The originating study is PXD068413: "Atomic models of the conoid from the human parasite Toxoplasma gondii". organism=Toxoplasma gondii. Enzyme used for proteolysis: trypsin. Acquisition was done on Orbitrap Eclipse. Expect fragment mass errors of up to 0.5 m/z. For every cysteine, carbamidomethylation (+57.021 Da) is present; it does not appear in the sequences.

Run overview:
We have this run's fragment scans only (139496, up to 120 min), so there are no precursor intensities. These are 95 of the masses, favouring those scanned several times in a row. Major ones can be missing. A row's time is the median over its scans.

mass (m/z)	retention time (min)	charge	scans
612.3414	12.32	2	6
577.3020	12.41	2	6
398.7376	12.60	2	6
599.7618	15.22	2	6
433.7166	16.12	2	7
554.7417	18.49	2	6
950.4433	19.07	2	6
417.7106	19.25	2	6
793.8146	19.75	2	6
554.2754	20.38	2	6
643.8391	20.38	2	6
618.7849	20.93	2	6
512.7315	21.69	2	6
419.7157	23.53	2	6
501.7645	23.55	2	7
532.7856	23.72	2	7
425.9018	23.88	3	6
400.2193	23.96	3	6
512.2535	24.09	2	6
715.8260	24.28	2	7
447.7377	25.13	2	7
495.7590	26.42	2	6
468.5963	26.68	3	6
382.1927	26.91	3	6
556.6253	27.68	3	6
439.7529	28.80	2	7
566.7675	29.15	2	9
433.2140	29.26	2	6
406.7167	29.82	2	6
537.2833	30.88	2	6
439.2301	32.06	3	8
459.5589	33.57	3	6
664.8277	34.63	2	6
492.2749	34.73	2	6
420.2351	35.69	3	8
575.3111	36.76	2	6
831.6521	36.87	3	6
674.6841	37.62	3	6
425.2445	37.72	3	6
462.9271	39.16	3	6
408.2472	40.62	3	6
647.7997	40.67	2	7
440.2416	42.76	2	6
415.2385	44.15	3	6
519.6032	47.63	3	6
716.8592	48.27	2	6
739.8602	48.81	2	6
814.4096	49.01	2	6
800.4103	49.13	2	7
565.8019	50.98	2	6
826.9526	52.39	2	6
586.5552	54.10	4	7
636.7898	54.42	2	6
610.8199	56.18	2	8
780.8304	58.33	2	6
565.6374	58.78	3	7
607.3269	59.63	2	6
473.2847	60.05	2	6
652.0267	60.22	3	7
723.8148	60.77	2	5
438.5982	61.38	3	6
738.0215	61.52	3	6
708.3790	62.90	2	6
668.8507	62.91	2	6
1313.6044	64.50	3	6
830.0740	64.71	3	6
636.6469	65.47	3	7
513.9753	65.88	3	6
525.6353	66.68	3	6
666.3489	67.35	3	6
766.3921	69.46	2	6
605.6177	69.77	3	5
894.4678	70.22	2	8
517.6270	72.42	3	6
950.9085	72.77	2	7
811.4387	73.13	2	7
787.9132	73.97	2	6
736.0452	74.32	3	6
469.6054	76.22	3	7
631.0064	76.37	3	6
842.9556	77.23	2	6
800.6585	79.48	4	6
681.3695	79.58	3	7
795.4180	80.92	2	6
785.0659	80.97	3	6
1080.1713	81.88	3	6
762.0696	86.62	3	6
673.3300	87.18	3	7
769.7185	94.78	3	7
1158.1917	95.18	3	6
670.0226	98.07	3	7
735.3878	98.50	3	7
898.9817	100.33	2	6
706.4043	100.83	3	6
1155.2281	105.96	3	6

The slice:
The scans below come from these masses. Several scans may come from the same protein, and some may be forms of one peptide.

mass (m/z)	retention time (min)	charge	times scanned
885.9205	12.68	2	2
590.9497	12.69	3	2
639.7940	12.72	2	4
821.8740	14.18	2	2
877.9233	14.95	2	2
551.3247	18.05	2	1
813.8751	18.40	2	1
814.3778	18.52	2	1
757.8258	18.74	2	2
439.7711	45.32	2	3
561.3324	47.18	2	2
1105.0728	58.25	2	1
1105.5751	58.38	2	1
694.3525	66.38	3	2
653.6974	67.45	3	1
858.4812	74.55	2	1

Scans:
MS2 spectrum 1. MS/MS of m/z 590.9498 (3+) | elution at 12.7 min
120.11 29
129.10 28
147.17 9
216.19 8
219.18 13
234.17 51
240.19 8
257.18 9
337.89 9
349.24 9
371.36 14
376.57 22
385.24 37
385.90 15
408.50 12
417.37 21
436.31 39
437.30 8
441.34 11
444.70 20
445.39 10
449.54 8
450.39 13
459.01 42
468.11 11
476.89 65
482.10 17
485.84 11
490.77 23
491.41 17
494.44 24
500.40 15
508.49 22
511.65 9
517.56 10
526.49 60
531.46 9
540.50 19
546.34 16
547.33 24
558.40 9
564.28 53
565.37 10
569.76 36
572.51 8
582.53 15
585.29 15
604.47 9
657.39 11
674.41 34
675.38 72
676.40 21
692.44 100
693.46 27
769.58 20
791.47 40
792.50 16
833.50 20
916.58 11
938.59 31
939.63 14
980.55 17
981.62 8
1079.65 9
Call: KKQDEGM[+15.9949]FVQQSDSK
Match probability: 99%
Other candidates: nothing close
Source protein: Ribosomal protein RPL6 (RPL6, S8EXW9)
Matched peaks:
120.11 imm F
129.10 b2 2+ or y1-H2O
147.17 y1
216.19 y2-H2O
234.17 y2
257.18 b2
349.24 y3
385.24 b3
408.50 b7-H2O 2+
417.37 b7 2+
436.31 y4
437.30 y4 isotope
490.77 b8 2+
500.40 b4
531.46 b9-H2O 2+
540.50 b9 2+
546.34 y5-H2O
547.33 y5-NH3
564.28 y5
565.37 y5 isotope
585.29 precursor-H2O 3+
604.47 b10 2+
674.41 y6-H2O
675.38 y6-NH3
676.40 y6-NH3 isotope
692.44 y6
693.46 y6 isotope
769.58 b13 2+
791.47 y7
792.50 y7 isotope
833.50 b7
938.59 y8
939.63 y8 isotope
980.55 b8
981.62 b8 isotope
1079.65 b9

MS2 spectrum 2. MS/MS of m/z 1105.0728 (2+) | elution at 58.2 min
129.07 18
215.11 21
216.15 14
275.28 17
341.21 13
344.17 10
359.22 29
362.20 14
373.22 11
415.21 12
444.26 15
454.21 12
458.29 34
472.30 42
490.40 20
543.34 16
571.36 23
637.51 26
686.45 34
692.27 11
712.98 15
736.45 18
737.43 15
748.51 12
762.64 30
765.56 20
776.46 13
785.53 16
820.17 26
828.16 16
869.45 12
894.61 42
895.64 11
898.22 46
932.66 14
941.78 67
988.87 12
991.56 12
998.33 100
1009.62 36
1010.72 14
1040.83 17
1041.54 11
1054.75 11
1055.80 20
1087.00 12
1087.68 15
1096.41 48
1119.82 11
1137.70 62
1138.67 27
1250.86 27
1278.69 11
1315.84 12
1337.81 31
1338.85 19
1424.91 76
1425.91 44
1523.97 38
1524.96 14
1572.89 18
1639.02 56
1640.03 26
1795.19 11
Call: VDISGVDVSSIKDEQFGASKK
Match probability: 99%
Other candidates: nothing close
Source protein: Ribosomal protein RPL6 (RPL6, S8EXW9)
Matched peaks:
215.11 b2
275.28 y2
362.20 y3
415.21 b4
444.26 a5
454.21 b5-H2O
472.30 b5
490.40 y5
543.34 a6
571.36 b6
637.51 y6
686.45 b7
712.98 y13 2+
748.51 y7-NH3
762.64 y14 2+
765.56 y7
785.53 b8
820.17 y15 2+
894.61 y8
895.64 y8 isotope
898.22 y17 2+
932.66 y18-H2O 2+
941.78 y18 2+
991.56 y9-H2O
998.33 y19 2+
1009.62 y9
1010.72 y9 isotope
1055.80 y20 2+
1096.41 precursor-H2O 2+
1137.70 y10
1138.67 y10 isotope
1250.86 y11
1315.84 b13
1337.81 y12
1338.85 y12 isotope
1424.91 y13
1425.91 y13 isotope
1523.97 y14
1524.96 y14 isotope
1572.89 b15
1639.02 y15
1640.03 y15 isotope

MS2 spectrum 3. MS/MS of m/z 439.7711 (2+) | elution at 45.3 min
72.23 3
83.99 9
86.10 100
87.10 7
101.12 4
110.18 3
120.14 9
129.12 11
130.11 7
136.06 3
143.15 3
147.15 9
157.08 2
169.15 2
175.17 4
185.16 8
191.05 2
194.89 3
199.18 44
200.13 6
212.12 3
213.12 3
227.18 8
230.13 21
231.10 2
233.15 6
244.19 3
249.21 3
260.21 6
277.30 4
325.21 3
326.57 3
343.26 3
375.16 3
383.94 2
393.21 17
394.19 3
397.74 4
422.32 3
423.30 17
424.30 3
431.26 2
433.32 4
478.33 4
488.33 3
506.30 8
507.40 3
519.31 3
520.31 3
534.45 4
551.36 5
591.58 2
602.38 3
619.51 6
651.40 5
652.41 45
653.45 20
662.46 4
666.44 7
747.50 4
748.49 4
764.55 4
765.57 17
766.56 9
Call: LLTQYLK
Match probability: 95%
Other candidates: nothing close
Source protein: Ribosomal protein RPL6 (RPL6, S8EXW9)
Matched peaks:
129.12 y1-H2O
136.06 imm Y
147.15 y1
199.18 a2
227.18 b2
260.21 y2
423.30 y3
424.30 y3 isotope
551.36 y4
602.38 b5-NH3
619.51 b5
652.41 y5
653.45 y5 isotope
747.50 y6-H2O
748.49 y6-NH3
765.57 y6
766.56 y6 isotope

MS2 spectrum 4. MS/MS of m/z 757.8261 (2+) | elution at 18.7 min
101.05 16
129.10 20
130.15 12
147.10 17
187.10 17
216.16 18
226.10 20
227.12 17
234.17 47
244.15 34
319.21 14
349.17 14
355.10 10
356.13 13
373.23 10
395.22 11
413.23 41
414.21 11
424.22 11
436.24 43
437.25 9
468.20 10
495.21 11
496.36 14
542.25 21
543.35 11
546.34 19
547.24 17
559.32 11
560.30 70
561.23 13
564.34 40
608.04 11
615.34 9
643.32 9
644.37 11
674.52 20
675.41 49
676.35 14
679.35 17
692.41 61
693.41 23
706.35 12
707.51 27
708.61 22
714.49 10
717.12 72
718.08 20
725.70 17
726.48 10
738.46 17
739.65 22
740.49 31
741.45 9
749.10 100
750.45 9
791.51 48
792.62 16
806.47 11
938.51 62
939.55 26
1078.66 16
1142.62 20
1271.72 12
Relative to scan 1, the neutral mass is about 256.19 Da lighter. The peaks in common include scan 1's y1, y2, y3, y4, y5, y6, y7 and y8. Shifted by that mass: scan 1's b4 to 244.15 (b2 here).
Call: QDEGM[+15.9949]FVQQSDSK
Match probability: 99%
Other candidates: nothing close
Source protein: Ribosomal protein RPL6 (RPL6, S8EXW9)
Matched peaks:
101.05 a1
129.10 y1-H2O
147.10 y1
216.16 a2 or y2-H2O
226.10 b2-H2O
234.17 y2
244.15 b2
349.17 y3
355.10 b3-H2O
356.13 b3-NH3
373.23 b3
413.23 b4-NH3
414.21 b4-NH3 isotope
436.24 y4
437.25 y4 isotope
546.34 y5-H2O
559.32 b5-H2O
560.30 b5-NH3
561.23 b5-NH3 isotope
564.34 y5
692.41 y6
693.41 y6 isotope
706.35 b6-H2O
749.10 precursor-H2O 2+
791.51 y7
792.62 y7 isotope
938.51 y8
939.55 y8 isotope
1142.62 y10
1271.72 y11

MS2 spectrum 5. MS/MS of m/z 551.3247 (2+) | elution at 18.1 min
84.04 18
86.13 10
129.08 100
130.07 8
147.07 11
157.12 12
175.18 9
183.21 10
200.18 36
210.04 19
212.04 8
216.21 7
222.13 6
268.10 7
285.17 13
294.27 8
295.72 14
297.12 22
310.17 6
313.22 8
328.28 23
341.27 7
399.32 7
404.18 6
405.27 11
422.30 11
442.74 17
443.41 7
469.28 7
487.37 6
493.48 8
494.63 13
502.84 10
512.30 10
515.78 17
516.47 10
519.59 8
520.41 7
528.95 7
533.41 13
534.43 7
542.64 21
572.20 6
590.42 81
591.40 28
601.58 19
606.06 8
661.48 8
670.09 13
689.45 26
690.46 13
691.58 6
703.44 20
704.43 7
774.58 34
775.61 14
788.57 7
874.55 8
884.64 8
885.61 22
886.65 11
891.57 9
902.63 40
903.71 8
Call: AKQALPAQFK
Match probability: 99%
Other candidates: nothing close
Source protein: Ribosomal protein RPL6 (RPL6, S8EXW9)
Matched peaks:
86.13 imm L/I
129.08 y1-H2O
147.07 y1
183.21 b2-NH3
200.18 b2
294.27 y2
295.72 y5 2+
310.17 b3-H2O
328.28 b3
399.32 b4
405.27 y3-NH3
422.30 y3
493.48 y4
512.30 b5
542.64 precursor-H2O 2+
590.42 y5
703.44 y6
704.43 y6 isotope
774.58 y7
775.61 y7 isotope
902.63 y8
903.71 y8 isotope

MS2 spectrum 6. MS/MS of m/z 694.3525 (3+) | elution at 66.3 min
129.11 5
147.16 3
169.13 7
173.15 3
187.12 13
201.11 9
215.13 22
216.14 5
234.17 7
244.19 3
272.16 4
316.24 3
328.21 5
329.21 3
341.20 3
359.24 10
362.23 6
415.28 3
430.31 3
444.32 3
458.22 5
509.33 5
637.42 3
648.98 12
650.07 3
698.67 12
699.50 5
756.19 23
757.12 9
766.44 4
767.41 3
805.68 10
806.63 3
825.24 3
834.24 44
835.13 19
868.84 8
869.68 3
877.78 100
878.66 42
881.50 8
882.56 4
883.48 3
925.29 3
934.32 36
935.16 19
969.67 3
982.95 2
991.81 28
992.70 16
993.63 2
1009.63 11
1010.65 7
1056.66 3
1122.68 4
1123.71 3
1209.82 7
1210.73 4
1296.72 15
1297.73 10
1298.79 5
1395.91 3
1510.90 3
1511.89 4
Compared with scan 2, this peptide measures about 128.10 Da lighter. Shared peaks include scan 2's b2 and b4. Moved by the same mass: that scan's y2 to 147.16 (y1 here), y3 to 234.17 (y2 here), y5 to 362.23 (y4 here), y6 to 509.33 (y5 here), y7 to 637.42 (y6 here).
Call: VDISGVDVSSIKDEQFGASK
Match probability: 99%
Other candidates: nothing close
Source protein: Ribosomal protein RPL6 (RPL6, S8EXW9)
Matched peaks:
129.11 y1-H2O
147.16 y1
187.12 a2
215.13 b2
234.17 y2
328.21 b3
362.23 y4
415.28 b4
444.32 a5
509.33 y5
637.42 y6
648.98 y12 2+
698.67 y13 2+
756.19 y14 2+
766.44 y7
805.68 y15 2+
834.24 y16 2+
868.84 y17-H2O 2+ or y17-NH3 2+
877.78 y17 2+
881.50 y8
882.56 y8 isotope
934.32 y18 2+
991.81 y19 2+
1009.63 y9
1010.65 y9 isotope
1122.68 y10
1123.71 y10 isotope
1209.82 y11
1210.73 y11 isotope
1296.72 y12
1297.73 y12 isotope
1395.91 y13
1510.90 y14
1511.89 y14 isotope

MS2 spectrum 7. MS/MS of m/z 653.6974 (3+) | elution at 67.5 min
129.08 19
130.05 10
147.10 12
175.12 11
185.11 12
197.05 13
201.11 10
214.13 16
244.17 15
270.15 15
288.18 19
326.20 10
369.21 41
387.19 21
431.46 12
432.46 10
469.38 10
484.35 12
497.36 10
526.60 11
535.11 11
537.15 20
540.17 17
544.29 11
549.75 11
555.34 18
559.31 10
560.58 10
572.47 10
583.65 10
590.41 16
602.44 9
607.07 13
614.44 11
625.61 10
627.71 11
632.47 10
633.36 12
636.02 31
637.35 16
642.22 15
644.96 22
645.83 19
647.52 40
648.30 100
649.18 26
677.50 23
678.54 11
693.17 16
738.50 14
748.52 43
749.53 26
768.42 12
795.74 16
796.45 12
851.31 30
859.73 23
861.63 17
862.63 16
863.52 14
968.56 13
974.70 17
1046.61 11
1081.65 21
Call: QLQDSVDKALLASLSKDK
Match probability: 99%
Other candidates: nothing close
Source protein: Ribosomal protein RPL6 (RPL6, S8EXW9)
Matched peaks:
147.10 y1
431.46 y8 2+
549.75 b10 2+
555.34 b5-NH3
572.47 b5 or y5-H2O
590.41 y5
636.02 y12-H2O 2+
642.22 b12 2+
644.96 y12 2+
677.50 y6
678.54 y6 isotope
748.52 y7
749.53 y7 isotope
768.42 b7-H2O
795.74 y15 2+
859.73 y16 2+
861.63 y8
974.70 y9

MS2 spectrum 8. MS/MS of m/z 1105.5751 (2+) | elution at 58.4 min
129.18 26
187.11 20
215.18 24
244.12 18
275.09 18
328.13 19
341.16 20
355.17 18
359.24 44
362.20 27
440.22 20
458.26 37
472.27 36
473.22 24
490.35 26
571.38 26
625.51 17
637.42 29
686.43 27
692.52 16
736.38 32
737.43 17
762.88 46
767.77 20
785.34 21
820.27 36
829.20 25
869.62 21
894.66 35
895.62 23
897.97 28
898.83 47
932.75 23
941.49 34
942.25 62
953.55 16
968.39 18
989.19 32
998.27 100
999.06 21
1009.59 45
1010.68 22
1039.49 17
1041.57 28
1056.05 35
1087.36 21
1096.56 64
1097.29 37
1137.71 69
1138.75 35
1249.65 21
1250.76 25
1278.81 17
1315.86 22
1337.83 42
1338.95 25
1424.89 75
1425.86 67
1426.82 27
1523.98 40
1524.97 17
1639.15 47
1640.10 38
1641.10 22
Call: VDISGVDVSSIKDEQFGASKK with an M+1 precursor
Match probability: 99%
Other candidates: nothing close
Source protein: Ribosomal protein RPL6 (RPL6, S8EXW9)
Matched peaks:
129.18 y1-H2O
187.11 a2
215.18 b2
275.09 y2
328.13 b3
362.20 y3
472.27 b5
490.35 y5
571.38 b6
637.42 y6
686.43 b7
762.88 y14 2+
785.34 b8
820.27 y15 2+
869.62 y16 2+
894.66 y8
895.62 y8 isotope
897.97 y17 2+
932.75 y18-H2O 2+
941.49 y18 2+ or b10-H2O
998.27 y19 2+
1009.59 y9
1010.68 y9 isotope
1096.56 precursor-H2O 2+
1137.71 y10
1138.75 y10 isotope
1250.76 y11
1315.86 b13
1337.83 y12
1338.95 y12 isotope
1424.89 y13
1425.86 y13 isotope
1523.98 y14
1524.97 y14 isotope
1639.15 y15
1640.10 y15 isotope

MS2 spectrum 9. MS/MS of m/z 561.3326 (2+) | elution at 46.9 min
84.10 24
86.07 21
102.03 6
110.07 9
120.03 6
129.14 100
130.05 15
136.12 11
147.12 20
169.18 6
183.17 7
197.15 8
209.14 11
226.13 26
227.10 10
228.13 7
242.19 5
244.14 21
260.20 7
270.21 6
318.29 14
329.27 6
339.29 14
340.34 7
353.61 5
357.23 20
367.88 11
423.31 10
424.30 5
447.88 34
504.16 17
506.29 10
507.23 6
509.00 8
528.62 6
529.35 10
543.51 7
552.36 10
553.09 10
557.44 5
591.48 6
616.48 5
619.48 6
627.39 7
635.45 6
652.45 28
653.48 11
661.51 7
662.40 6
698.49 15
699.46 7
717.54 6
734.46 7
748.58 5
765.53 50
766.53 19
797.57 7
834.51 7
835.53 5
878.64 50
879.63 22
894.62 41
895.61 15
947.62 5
Compared with scan 3, this peptide measures about 243.12 Da heavier. Shared peaks include that scan's y1, y2, y3, y5 and y6.
Call: DKLLTQYLK
Match probability: 99%
Other candidates: nothing close
Source protein: Ribosomal protein RPL6 (RPL6, S8EXW9)
Matched peaks:
86.07 imm L/I
129.14 y1-H2O
136.12 imm Y
147.12 y1
226.13 b2-H2O
242.19 y2-H2O
244.14 b2
260.20 y2
329.27 a3
339.29 b3-H2O
357.23 b3
423.31 y3
504.16 y8 2+
552.36 precursor-H2O 2+
635.45 y5-NH3
652.45 y5
653.48 y5 isotope
699.46 b6
765.53 y6
766.53 y6 isotope
834.51 a7
878.64 y7
879.63 y7 isotope
947.62 a8

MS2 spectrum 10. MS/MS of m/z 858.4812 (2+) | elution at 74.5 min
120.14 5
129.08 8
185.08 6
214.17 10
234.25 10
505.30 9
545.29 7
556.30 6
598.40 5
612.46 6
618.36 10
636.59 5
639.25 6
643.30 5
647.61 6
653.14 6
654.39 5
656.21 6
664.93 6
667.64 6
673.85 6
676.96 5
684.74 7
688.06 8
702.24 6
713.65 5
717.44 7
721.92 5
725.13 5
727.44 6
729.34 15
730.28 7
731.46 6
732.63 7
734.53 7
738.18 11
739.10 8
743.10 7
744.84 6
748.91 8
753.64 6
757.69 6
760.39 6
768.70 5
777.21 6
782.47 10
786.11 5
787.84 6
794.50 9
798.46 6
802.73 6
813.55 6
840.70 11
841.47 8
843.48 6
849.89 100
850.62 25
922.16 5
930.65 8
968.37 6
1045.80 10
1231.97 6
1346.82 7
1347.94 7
Compared with scan 7, this peptide measures about 243.12 Da lighter. Moved by the same mass, divided by the ion's charge: scan 7's y7 to 505.30 (y5 here), y8 to 618.36 (y6 here), y16 2+ to 738.18 (y14 2+ here).
Call: QLQDSVDKALLASLSK
Match probability: 99%
Other candidates: nothing close
Source protein: Ribosomal protein RPL6 (RPL6, S8EXW9)
Matched peaks:
129.08 y1-H2O
214.17 a2
234.25 y2
505.30 y5
618.36 y6
643.30 a6
738.18 y14 2+
794.50 y15 2+
802.73 y8
849.89 precursor-H2O 2+
930.65 y9
968.37 b9-NH3
1045.80 y10
1231.97 y12
1346.82 y13
1347.94 y13 isotope

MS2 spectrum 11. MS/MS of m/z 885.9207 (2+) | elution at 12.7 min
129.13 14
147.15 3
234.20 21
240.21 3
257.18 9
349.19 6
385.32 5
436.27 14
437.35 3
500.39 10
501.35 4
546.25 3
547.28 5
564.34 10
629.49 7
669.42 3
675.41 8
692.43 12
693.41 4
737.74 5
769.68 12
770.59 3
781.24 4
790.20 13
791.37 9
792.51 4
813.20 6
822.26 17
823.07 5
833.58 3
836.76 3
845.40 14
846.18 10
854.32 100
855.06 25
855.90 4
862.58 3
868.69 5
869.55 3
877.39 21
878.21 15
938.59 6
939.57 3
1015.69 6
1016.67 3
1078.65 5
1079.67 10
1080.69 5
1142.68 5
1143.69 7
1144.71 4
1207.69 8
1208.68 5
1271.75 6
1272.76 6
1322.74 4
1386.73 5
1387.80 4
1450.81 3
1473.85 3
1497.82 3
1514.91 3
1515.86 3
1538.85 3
The same neutral mass as scan 1, at another charge and at about the same time. The peaks in common include scan 1's b13 2+, y1, y2, y3, y4, y5, y6 and y8.
Call: KKQDEGM[+15.9949]FVQQSDSK
Match probability: 99%
Other candidates: nothing close
Source protein: Ribosomal protein RPL6 (RPL6, S8EXW9)
Matched peaks:
129.13 y1-H2O
147.15 y1
234.20 y2
240.21 b2-NH3
257.18 b2
349.19 y3
385.32 b3
436.27 y4
437.35 y4 isotope
500.39 b4
501.35 b4 isotope
546.25 y5-H2O
547.28 y5-NH3
564.34 y5
629.49 b5
669.42 b6-NH3
675.41 y6-NH3
692.43 y6
693.41 y6 isotope
769.68 b13 2+
822.26 y14 2+
833.58 b7
938.59 y8
939.57 y8 isotope
1079.67 b9
1080.69 b9 isotope
1142.68 y10
1207.69 b10
1208.68 b10 isotope
1271.75 y11
1272.76 y11 isotope
1386.73 y12
1387.80 y12 isotope

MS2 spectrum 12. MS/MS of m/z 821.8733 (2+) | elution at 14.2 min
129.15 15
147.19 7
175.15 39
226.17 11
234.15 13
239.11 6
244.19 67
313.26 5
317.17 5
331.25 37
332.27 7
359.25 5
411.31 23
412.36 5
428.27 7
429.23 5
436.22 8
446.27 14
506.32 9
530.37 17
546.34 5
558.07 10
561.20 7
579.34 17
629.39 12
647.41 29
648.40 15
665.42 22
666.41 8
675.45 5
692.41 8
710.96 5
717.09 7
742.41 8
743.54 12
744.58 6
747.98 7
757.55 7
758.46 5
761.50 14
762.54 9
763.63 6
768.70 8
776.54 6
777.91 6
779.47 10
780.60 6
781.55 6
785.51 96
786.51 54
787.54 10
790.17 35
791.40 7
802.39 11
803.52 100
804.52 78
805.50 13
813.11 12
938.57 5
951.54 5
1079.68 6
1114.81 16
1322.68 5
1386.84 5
Against scan 4, this peptide measures about 128.09 Da heavier. Shared peaks include that scan's y1, y2, y4, y6 and y8.
Call: KQDEGM[+15.9949]FVQQSDSK
Match probability: 90%
Other candidates: nothing close
Source protein: Ribosomal protein RPL6 (RPL6, S8EXW9)
Matched peaks:
129.15 y1-H2O
147.19 y1
234.15 y2
239.11 b2-H2O
331.25 y3-H2O
436.22 y4
530.37 a5
546.34 y5-H2O
558.07 b5
692.41 y6
813.11 precursor-H2O 2+
938.57 y8
951.54 b8
1079.68 b9

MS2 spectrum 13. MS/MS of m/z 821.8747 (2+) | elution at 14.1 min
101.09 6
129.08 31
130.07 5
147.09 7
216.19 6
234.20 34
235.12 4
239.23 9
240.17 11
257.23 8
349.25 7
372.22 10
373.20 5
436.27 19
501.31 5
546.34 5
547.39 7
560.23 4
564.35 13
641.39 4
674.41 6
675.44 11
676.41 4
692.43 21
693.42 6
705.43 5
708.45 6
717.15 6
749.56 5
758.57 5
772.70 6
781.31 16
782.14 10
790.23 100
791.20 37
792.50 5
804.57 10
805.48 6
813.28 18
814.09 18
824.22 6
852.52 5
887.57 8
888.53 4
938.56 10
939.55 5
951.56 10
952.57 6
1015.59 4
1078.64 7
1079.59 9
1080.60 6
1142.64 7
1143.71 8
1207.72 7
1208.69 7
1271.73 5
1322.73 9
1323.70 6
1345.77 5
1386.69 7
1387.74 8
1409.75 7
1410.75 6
Same precursor as scan 12 and at about the same time. Shared peaks include that scan's b8, b9, y1, y2, y4, y6 and y8.
Call: KQDEGM[+15.9949]FVQQSDSK
Match probability: 99%
Other candidates: nothing close
Source protein: Ribosomal protein RPL6 (RPL6, S8EXW9)
Matched peaks:
101.09 a1
129.08 y1-H2O
147.09 y1
216.19 y2-H2O
234.20 y2
239.23 b2-H2O
240.17 b2-NH3
257.23 b2
349.25 y3
372.22 b3
436.27 y4
501.31 b4
546.34 y5-H2O
547.39 y5-NH3
564.35 y5
674.41 y6-H2O
675.44 y6-NH3
676.41 y6-NH3 isotope
692.43 y6
693.42 y6 isotope
705.43 b6
813.28 precursor-H2O 2+
852.52 b7
938.56 y8
939.55 y8 isotope
951.56 b8
952.57 b8 isotope
1079.59 b9
1080.60 b9 isotope
1142.64 y10
1207.72 b10
1271.73 y11
1386.69 y12
1387.74 y12 isotope
1409.75 b12
1410.75 b12 isotope

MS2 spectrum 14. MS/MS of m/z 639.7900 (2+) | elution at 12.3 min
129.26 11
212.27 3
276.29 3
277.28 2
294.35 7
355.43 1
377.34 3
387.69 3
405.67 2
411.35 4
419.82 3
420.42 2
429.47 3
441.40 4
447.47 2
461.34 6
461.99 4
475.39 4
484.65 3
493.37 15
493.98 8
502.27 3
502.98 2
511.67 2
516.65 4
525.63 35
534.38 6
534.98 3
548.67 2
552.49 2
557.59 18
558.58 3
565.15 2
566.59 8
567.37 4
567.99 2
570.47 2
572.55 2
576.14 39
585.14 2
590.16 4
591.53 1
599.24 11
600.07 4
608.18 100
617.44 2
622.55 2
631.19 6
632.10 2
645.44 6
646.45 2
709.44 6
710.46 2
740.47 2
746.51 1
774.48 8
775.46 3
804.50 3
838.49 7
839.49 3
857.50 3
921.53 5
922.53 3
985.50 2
Call: GNM[+15.9949]RPHEM[+15.9949]KF
Match probability: 99%
Other candidates: nothing close
Source protein: Ribosomal protein RPL6 (RPL6, S8EXW9)
Matched peaks:
276.29 y2-H2O
294.35 y2
441.40 y3
475.39 b4
493.37 b8 2+
557.59 b9 2+
570.47 y4
709.44 b6
710.46 b6 isotope
804.50 y6
838.49 b7
839.49 b7 isotope
985.50 b8

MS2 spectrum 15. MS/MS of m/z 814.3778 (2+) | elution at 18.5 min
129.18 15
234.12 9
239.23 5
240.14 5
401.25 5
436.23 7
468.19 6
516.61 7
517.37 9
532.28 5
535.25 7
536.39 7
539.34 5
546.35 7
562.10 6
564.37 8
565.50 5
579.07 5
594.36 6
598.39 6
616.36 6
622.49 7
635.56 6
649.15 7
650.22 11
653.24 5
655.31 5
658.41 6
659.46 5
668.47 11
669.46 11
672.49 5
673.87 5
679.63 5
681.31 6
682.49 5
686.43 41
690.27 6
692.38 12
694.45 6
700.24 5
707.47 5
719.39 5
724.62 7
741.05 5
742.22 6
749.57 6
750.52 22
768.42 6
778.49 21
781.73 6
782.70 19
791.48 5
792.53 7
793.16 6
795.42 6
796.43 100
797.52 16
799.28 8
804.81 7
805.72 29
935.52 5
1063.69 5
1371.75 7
Call: KQDEGMFVQQSDSK with an M+1 precursor
Match probability: 99%
Other candidates: nothing close
Source protein: Ribosomal protein RPL6 (RPL6, S8EXW9)
Matched peaks:
129.18 y1-H2O
234.12 y2
239.23 b2-H2O
240.14 b2-NH3
436.23 y4
535.25 y9 2+
546.35 y5-H2O
564.37 y5
672.49 b6-NH3
692.38 y6
791.48 y7
805.72 precursor-NH3 2+
935.52 b8
1063.69 b9

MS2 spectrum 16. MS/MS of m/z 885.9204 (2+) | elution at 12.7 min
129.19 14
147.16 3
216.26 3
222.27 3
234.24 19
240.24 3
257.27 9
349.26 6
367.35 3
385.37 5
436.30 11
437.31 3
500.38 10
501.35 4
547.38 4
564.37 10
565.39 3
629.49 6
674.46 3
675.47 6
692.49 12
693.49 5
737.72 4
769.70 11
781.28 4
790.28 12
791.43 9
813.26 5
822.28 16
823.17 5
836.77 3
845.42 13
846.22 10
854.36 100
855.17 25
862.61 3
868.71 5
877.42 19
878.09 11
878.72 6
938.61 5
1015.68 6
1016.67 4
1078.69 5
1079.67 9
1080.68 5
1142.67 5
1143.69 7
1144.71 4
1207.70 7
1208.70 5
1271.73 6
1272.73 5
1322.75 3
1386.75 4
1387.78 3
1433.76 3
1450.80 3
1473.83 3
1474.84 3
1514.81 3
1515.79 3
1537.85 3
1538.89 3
The same precursor as scan 11 and at about the same time. The peaks in common include scan 11's y4, y5, y6, y8, y10, y11, y12 and y14 2+.
Call: KKQDEGM[+15.9949]FVQQSDSK
Match probability: 99%
Other candidates: nothing close
Source protein: Ribosomal protein RPL6 (RPL6, S8EXW9)
Matched peaks:
129.19 y1-H2O
147.16 y1
216.26 y2-H2O
234.24 y2
240.24 b2-NH3
257.27 b2
349.26 y3
367.35 b3-H2O
385.37 b3
436.30 y4
437.31 y4 isotope
500.38 b4
501.35 b4 isotope
547.38 y5-NH3
564.37 y5
565.39 y5 isotope
629.49 b5
674.46 y6-H2O
675.47 y6-NH3
692.49 y6
693.49 y6 isotope
769.70 b13 2+
822.28 y14 2+
938.61 y8
1079.67 b9
1080.68 b9 isotope
1142.67 y10
1207.70 b10
1208.70 b10 isotope
1271.73 y11
1272.73 y11 isotope
1386.75 y12
1387.78 y12 isotope
1514.81 y13
1515.79 y13 isotope
1537.85 b13
1538.89 b13 isotope

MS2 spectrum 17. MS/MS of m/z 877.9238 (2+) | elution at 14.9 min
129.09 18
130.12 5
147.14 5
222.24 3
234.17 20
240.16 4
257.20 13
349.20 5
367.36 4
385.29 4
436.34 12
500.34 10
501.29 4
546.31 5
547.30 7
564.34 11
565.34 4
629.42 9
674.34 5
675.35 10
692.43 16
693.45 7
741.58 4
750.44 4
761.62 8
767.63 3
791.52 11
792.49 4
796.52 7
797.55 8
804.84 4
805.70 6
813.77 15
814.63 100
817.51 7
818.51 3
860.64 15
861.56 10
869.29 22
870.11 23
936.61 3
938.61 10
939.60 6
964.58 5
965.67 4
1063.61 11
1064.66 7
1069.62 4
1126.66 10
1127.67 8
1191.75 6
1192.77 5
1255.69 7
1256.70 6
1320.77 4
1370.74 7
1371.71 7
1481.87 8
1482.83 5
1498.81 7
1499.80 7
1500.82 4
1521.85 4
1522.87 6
Compared with scan 16, this peptide measures about 15.99 Da lighter. Recurring here: scan 16's b5, y1, y2, y3, y4, y5, y6 and y8. Shifted by that mass, divided by the ion's charge: scan 16's b9 to 1063.61, b10 to 1191.75, b13 to 1521.85, b13 2+ to 761.62, y10 to 1126.66.
Call: KKQDEGMFVQQSDSK
Match probability: 99%
Other candidates: nothing close
Source protein: Ribosomal protein RPL6 (RPL6, S8EXW9)
Matched peaks:
147.14 y1
234.17 y2
240.16 b2-NH3
257.20 b2
349.20 y3
367.36 b3-H2O
385.29 b3
436.34 y4
500.34 b4
501.29 b4 isotope
546.31 y5-H2O
547.30 y5-NH3
564.34 y5
565.34 y5 isotope
629.42 b5
674.34 y6-H2O
675.35 y6-NH3
692.43 y6
693.45 y6 isotope
761.62 b13 2+
791.52 y7
792.49 y7 isotope
817.51 b7
818.51 b7 isotope
869.29 precursor-H2O 2+
936.61 a8
938.61 y8
939.60 y8 isotope
964.58 b8
965.67 b8 isotope
1063.61 b9
1064.66 b9 isotope
1069.62 y9
1126.66 y10
1127.67 y10 isotope
1191.75 b10
1192.77 b10 isotope
1255.69 y11
1256.70 y11 isotope
1370.74 y12
1371.71 y12 isotope
1498.81 y13
1499.80 y13 isotope
1521.85 b13

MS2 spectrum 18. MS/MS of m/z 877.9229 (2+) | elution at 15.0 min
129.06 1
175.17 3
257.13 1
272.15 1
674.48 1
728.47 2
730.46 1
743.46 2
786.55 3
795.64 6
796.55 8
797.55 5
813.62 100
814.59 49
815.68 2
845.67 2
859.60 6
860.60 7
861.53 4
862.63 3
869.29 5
Call: KKQDEGMFVQQSDSK
Match probability: 50%
Other candidates: QSPSESPRQSPSQSPR (10%)
Source protein: Ribosomal protein RPL6 (RPL6, S8EXW9), if the peptide is right
Matched peaks (top candidate):
129.06 y1-H2O
257.13 b2
813.62 y14 2+

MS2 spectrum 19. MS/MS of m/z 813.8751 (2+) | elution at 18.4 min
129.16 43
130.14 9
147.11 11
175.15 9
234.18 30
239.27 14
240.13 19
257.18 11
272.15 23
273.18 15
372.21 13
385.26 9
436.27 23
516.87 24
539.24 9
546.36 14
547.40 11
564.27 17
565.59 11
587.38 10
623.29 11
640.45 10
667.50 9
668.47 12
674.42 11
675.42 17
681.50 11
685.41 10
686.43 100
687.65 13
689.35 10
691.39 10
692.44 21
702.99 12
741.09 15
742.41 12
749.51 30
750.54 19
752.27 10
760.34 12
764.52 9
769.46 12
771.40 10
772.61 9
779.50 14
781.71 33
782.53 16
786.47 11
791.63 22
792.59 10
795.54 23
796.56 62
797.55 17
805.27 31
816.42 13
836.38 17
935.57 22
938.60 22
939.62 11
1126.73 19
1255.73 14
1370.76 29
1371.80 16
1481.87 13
Against scan 12, this peptide measures about 16.00 Da lighter. Recurring here: that scan's y1, y2, y4, y6 and y8. Moved by the same mass: scan 12's b8 to 935.57.
Call: KQDEGMFVQQSDSK
Match probability: 99%
Other candidates: nothing close
Source protein: Ribosomal protein RPL6 (RPL6, S8EXW9)
Matched peaks:
129.16 y1-H2O
147.11 y1
234.18 y2
239.27 b2-H2O
240.13 b2-NH3
257.18 b2
372.21 b3
436.27 y4
546.36 y5-H2O
564.27 y5
674.42 y6-H2O
675.42 y6-NH3
689.35 b6
692.44 y6
741.09 b13 2+ or y13-H2O 2+
791.63 y7
792.59 y7 isotope
805.27 precursor-H2O 2+
836.38 b7
935.57 b8
938.60 y8
939.62 y8 isotope
1126.73 y10
1255.73 y11
1370.76 y12
1371.80 y12 isotope

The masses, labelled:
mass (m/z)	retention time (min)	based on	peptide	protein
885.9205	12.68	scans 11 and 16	KKQDEGM[+15.9949]FVQQSDSK	RPL6
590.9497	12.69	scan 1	KKQDEGM[+15.9949]FVQQSDSK	RPL6
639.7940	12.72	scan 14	GNM[+15.9949]RPHEM[+15.9949]KF	RPL6
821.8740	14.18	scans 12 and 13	KQDEGM[+15.9949]FVQQSDSK	RPL6
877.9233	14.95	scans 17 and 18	KKQDEGMFVQQSDSK	RPL6
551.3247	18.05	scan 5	AKQALPAQFK	RPL6
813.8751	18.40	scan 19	KQDEGMFVQQSDSK	RPL6
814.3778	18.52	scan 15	KQDEGMFVQQSDSK with an M+1 precursor	RPL6
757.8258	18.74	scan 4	QDEGM[+15.9949]FVQQSDSK	RPL6
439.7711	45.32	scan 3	LLTQYLK	RPL6
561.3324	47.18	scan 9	DKLLTQYLK	RPL6
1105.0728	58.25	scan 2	VDISGVDVSSIKDEQFGASKK	RPL6
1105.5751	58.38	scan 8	VDISGVDVSSIKDEQFGASKK with an M+1 precursor	RPL6
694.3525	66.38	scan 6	VDISGVDVSSIKDEQFGASK	RPL6
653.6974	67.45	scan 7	QLQDSVDKALLASLSKDK	RPL6
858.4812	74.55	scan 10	QLQDSVDKALLASLSK	RPL6

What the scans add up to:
- Scans 1, 2, 3, 4, 5, 6, 7, 8, 9, 10, 11, 12, 13, 14, 15, 16, 17 and 19: 11 peptides of Ribosomal protein RPL6 (RPL6, S8EXW9). These scans cover residues 187-207, 217-266 and 273-282 of its 282 residues. Scan 18 may belong here too.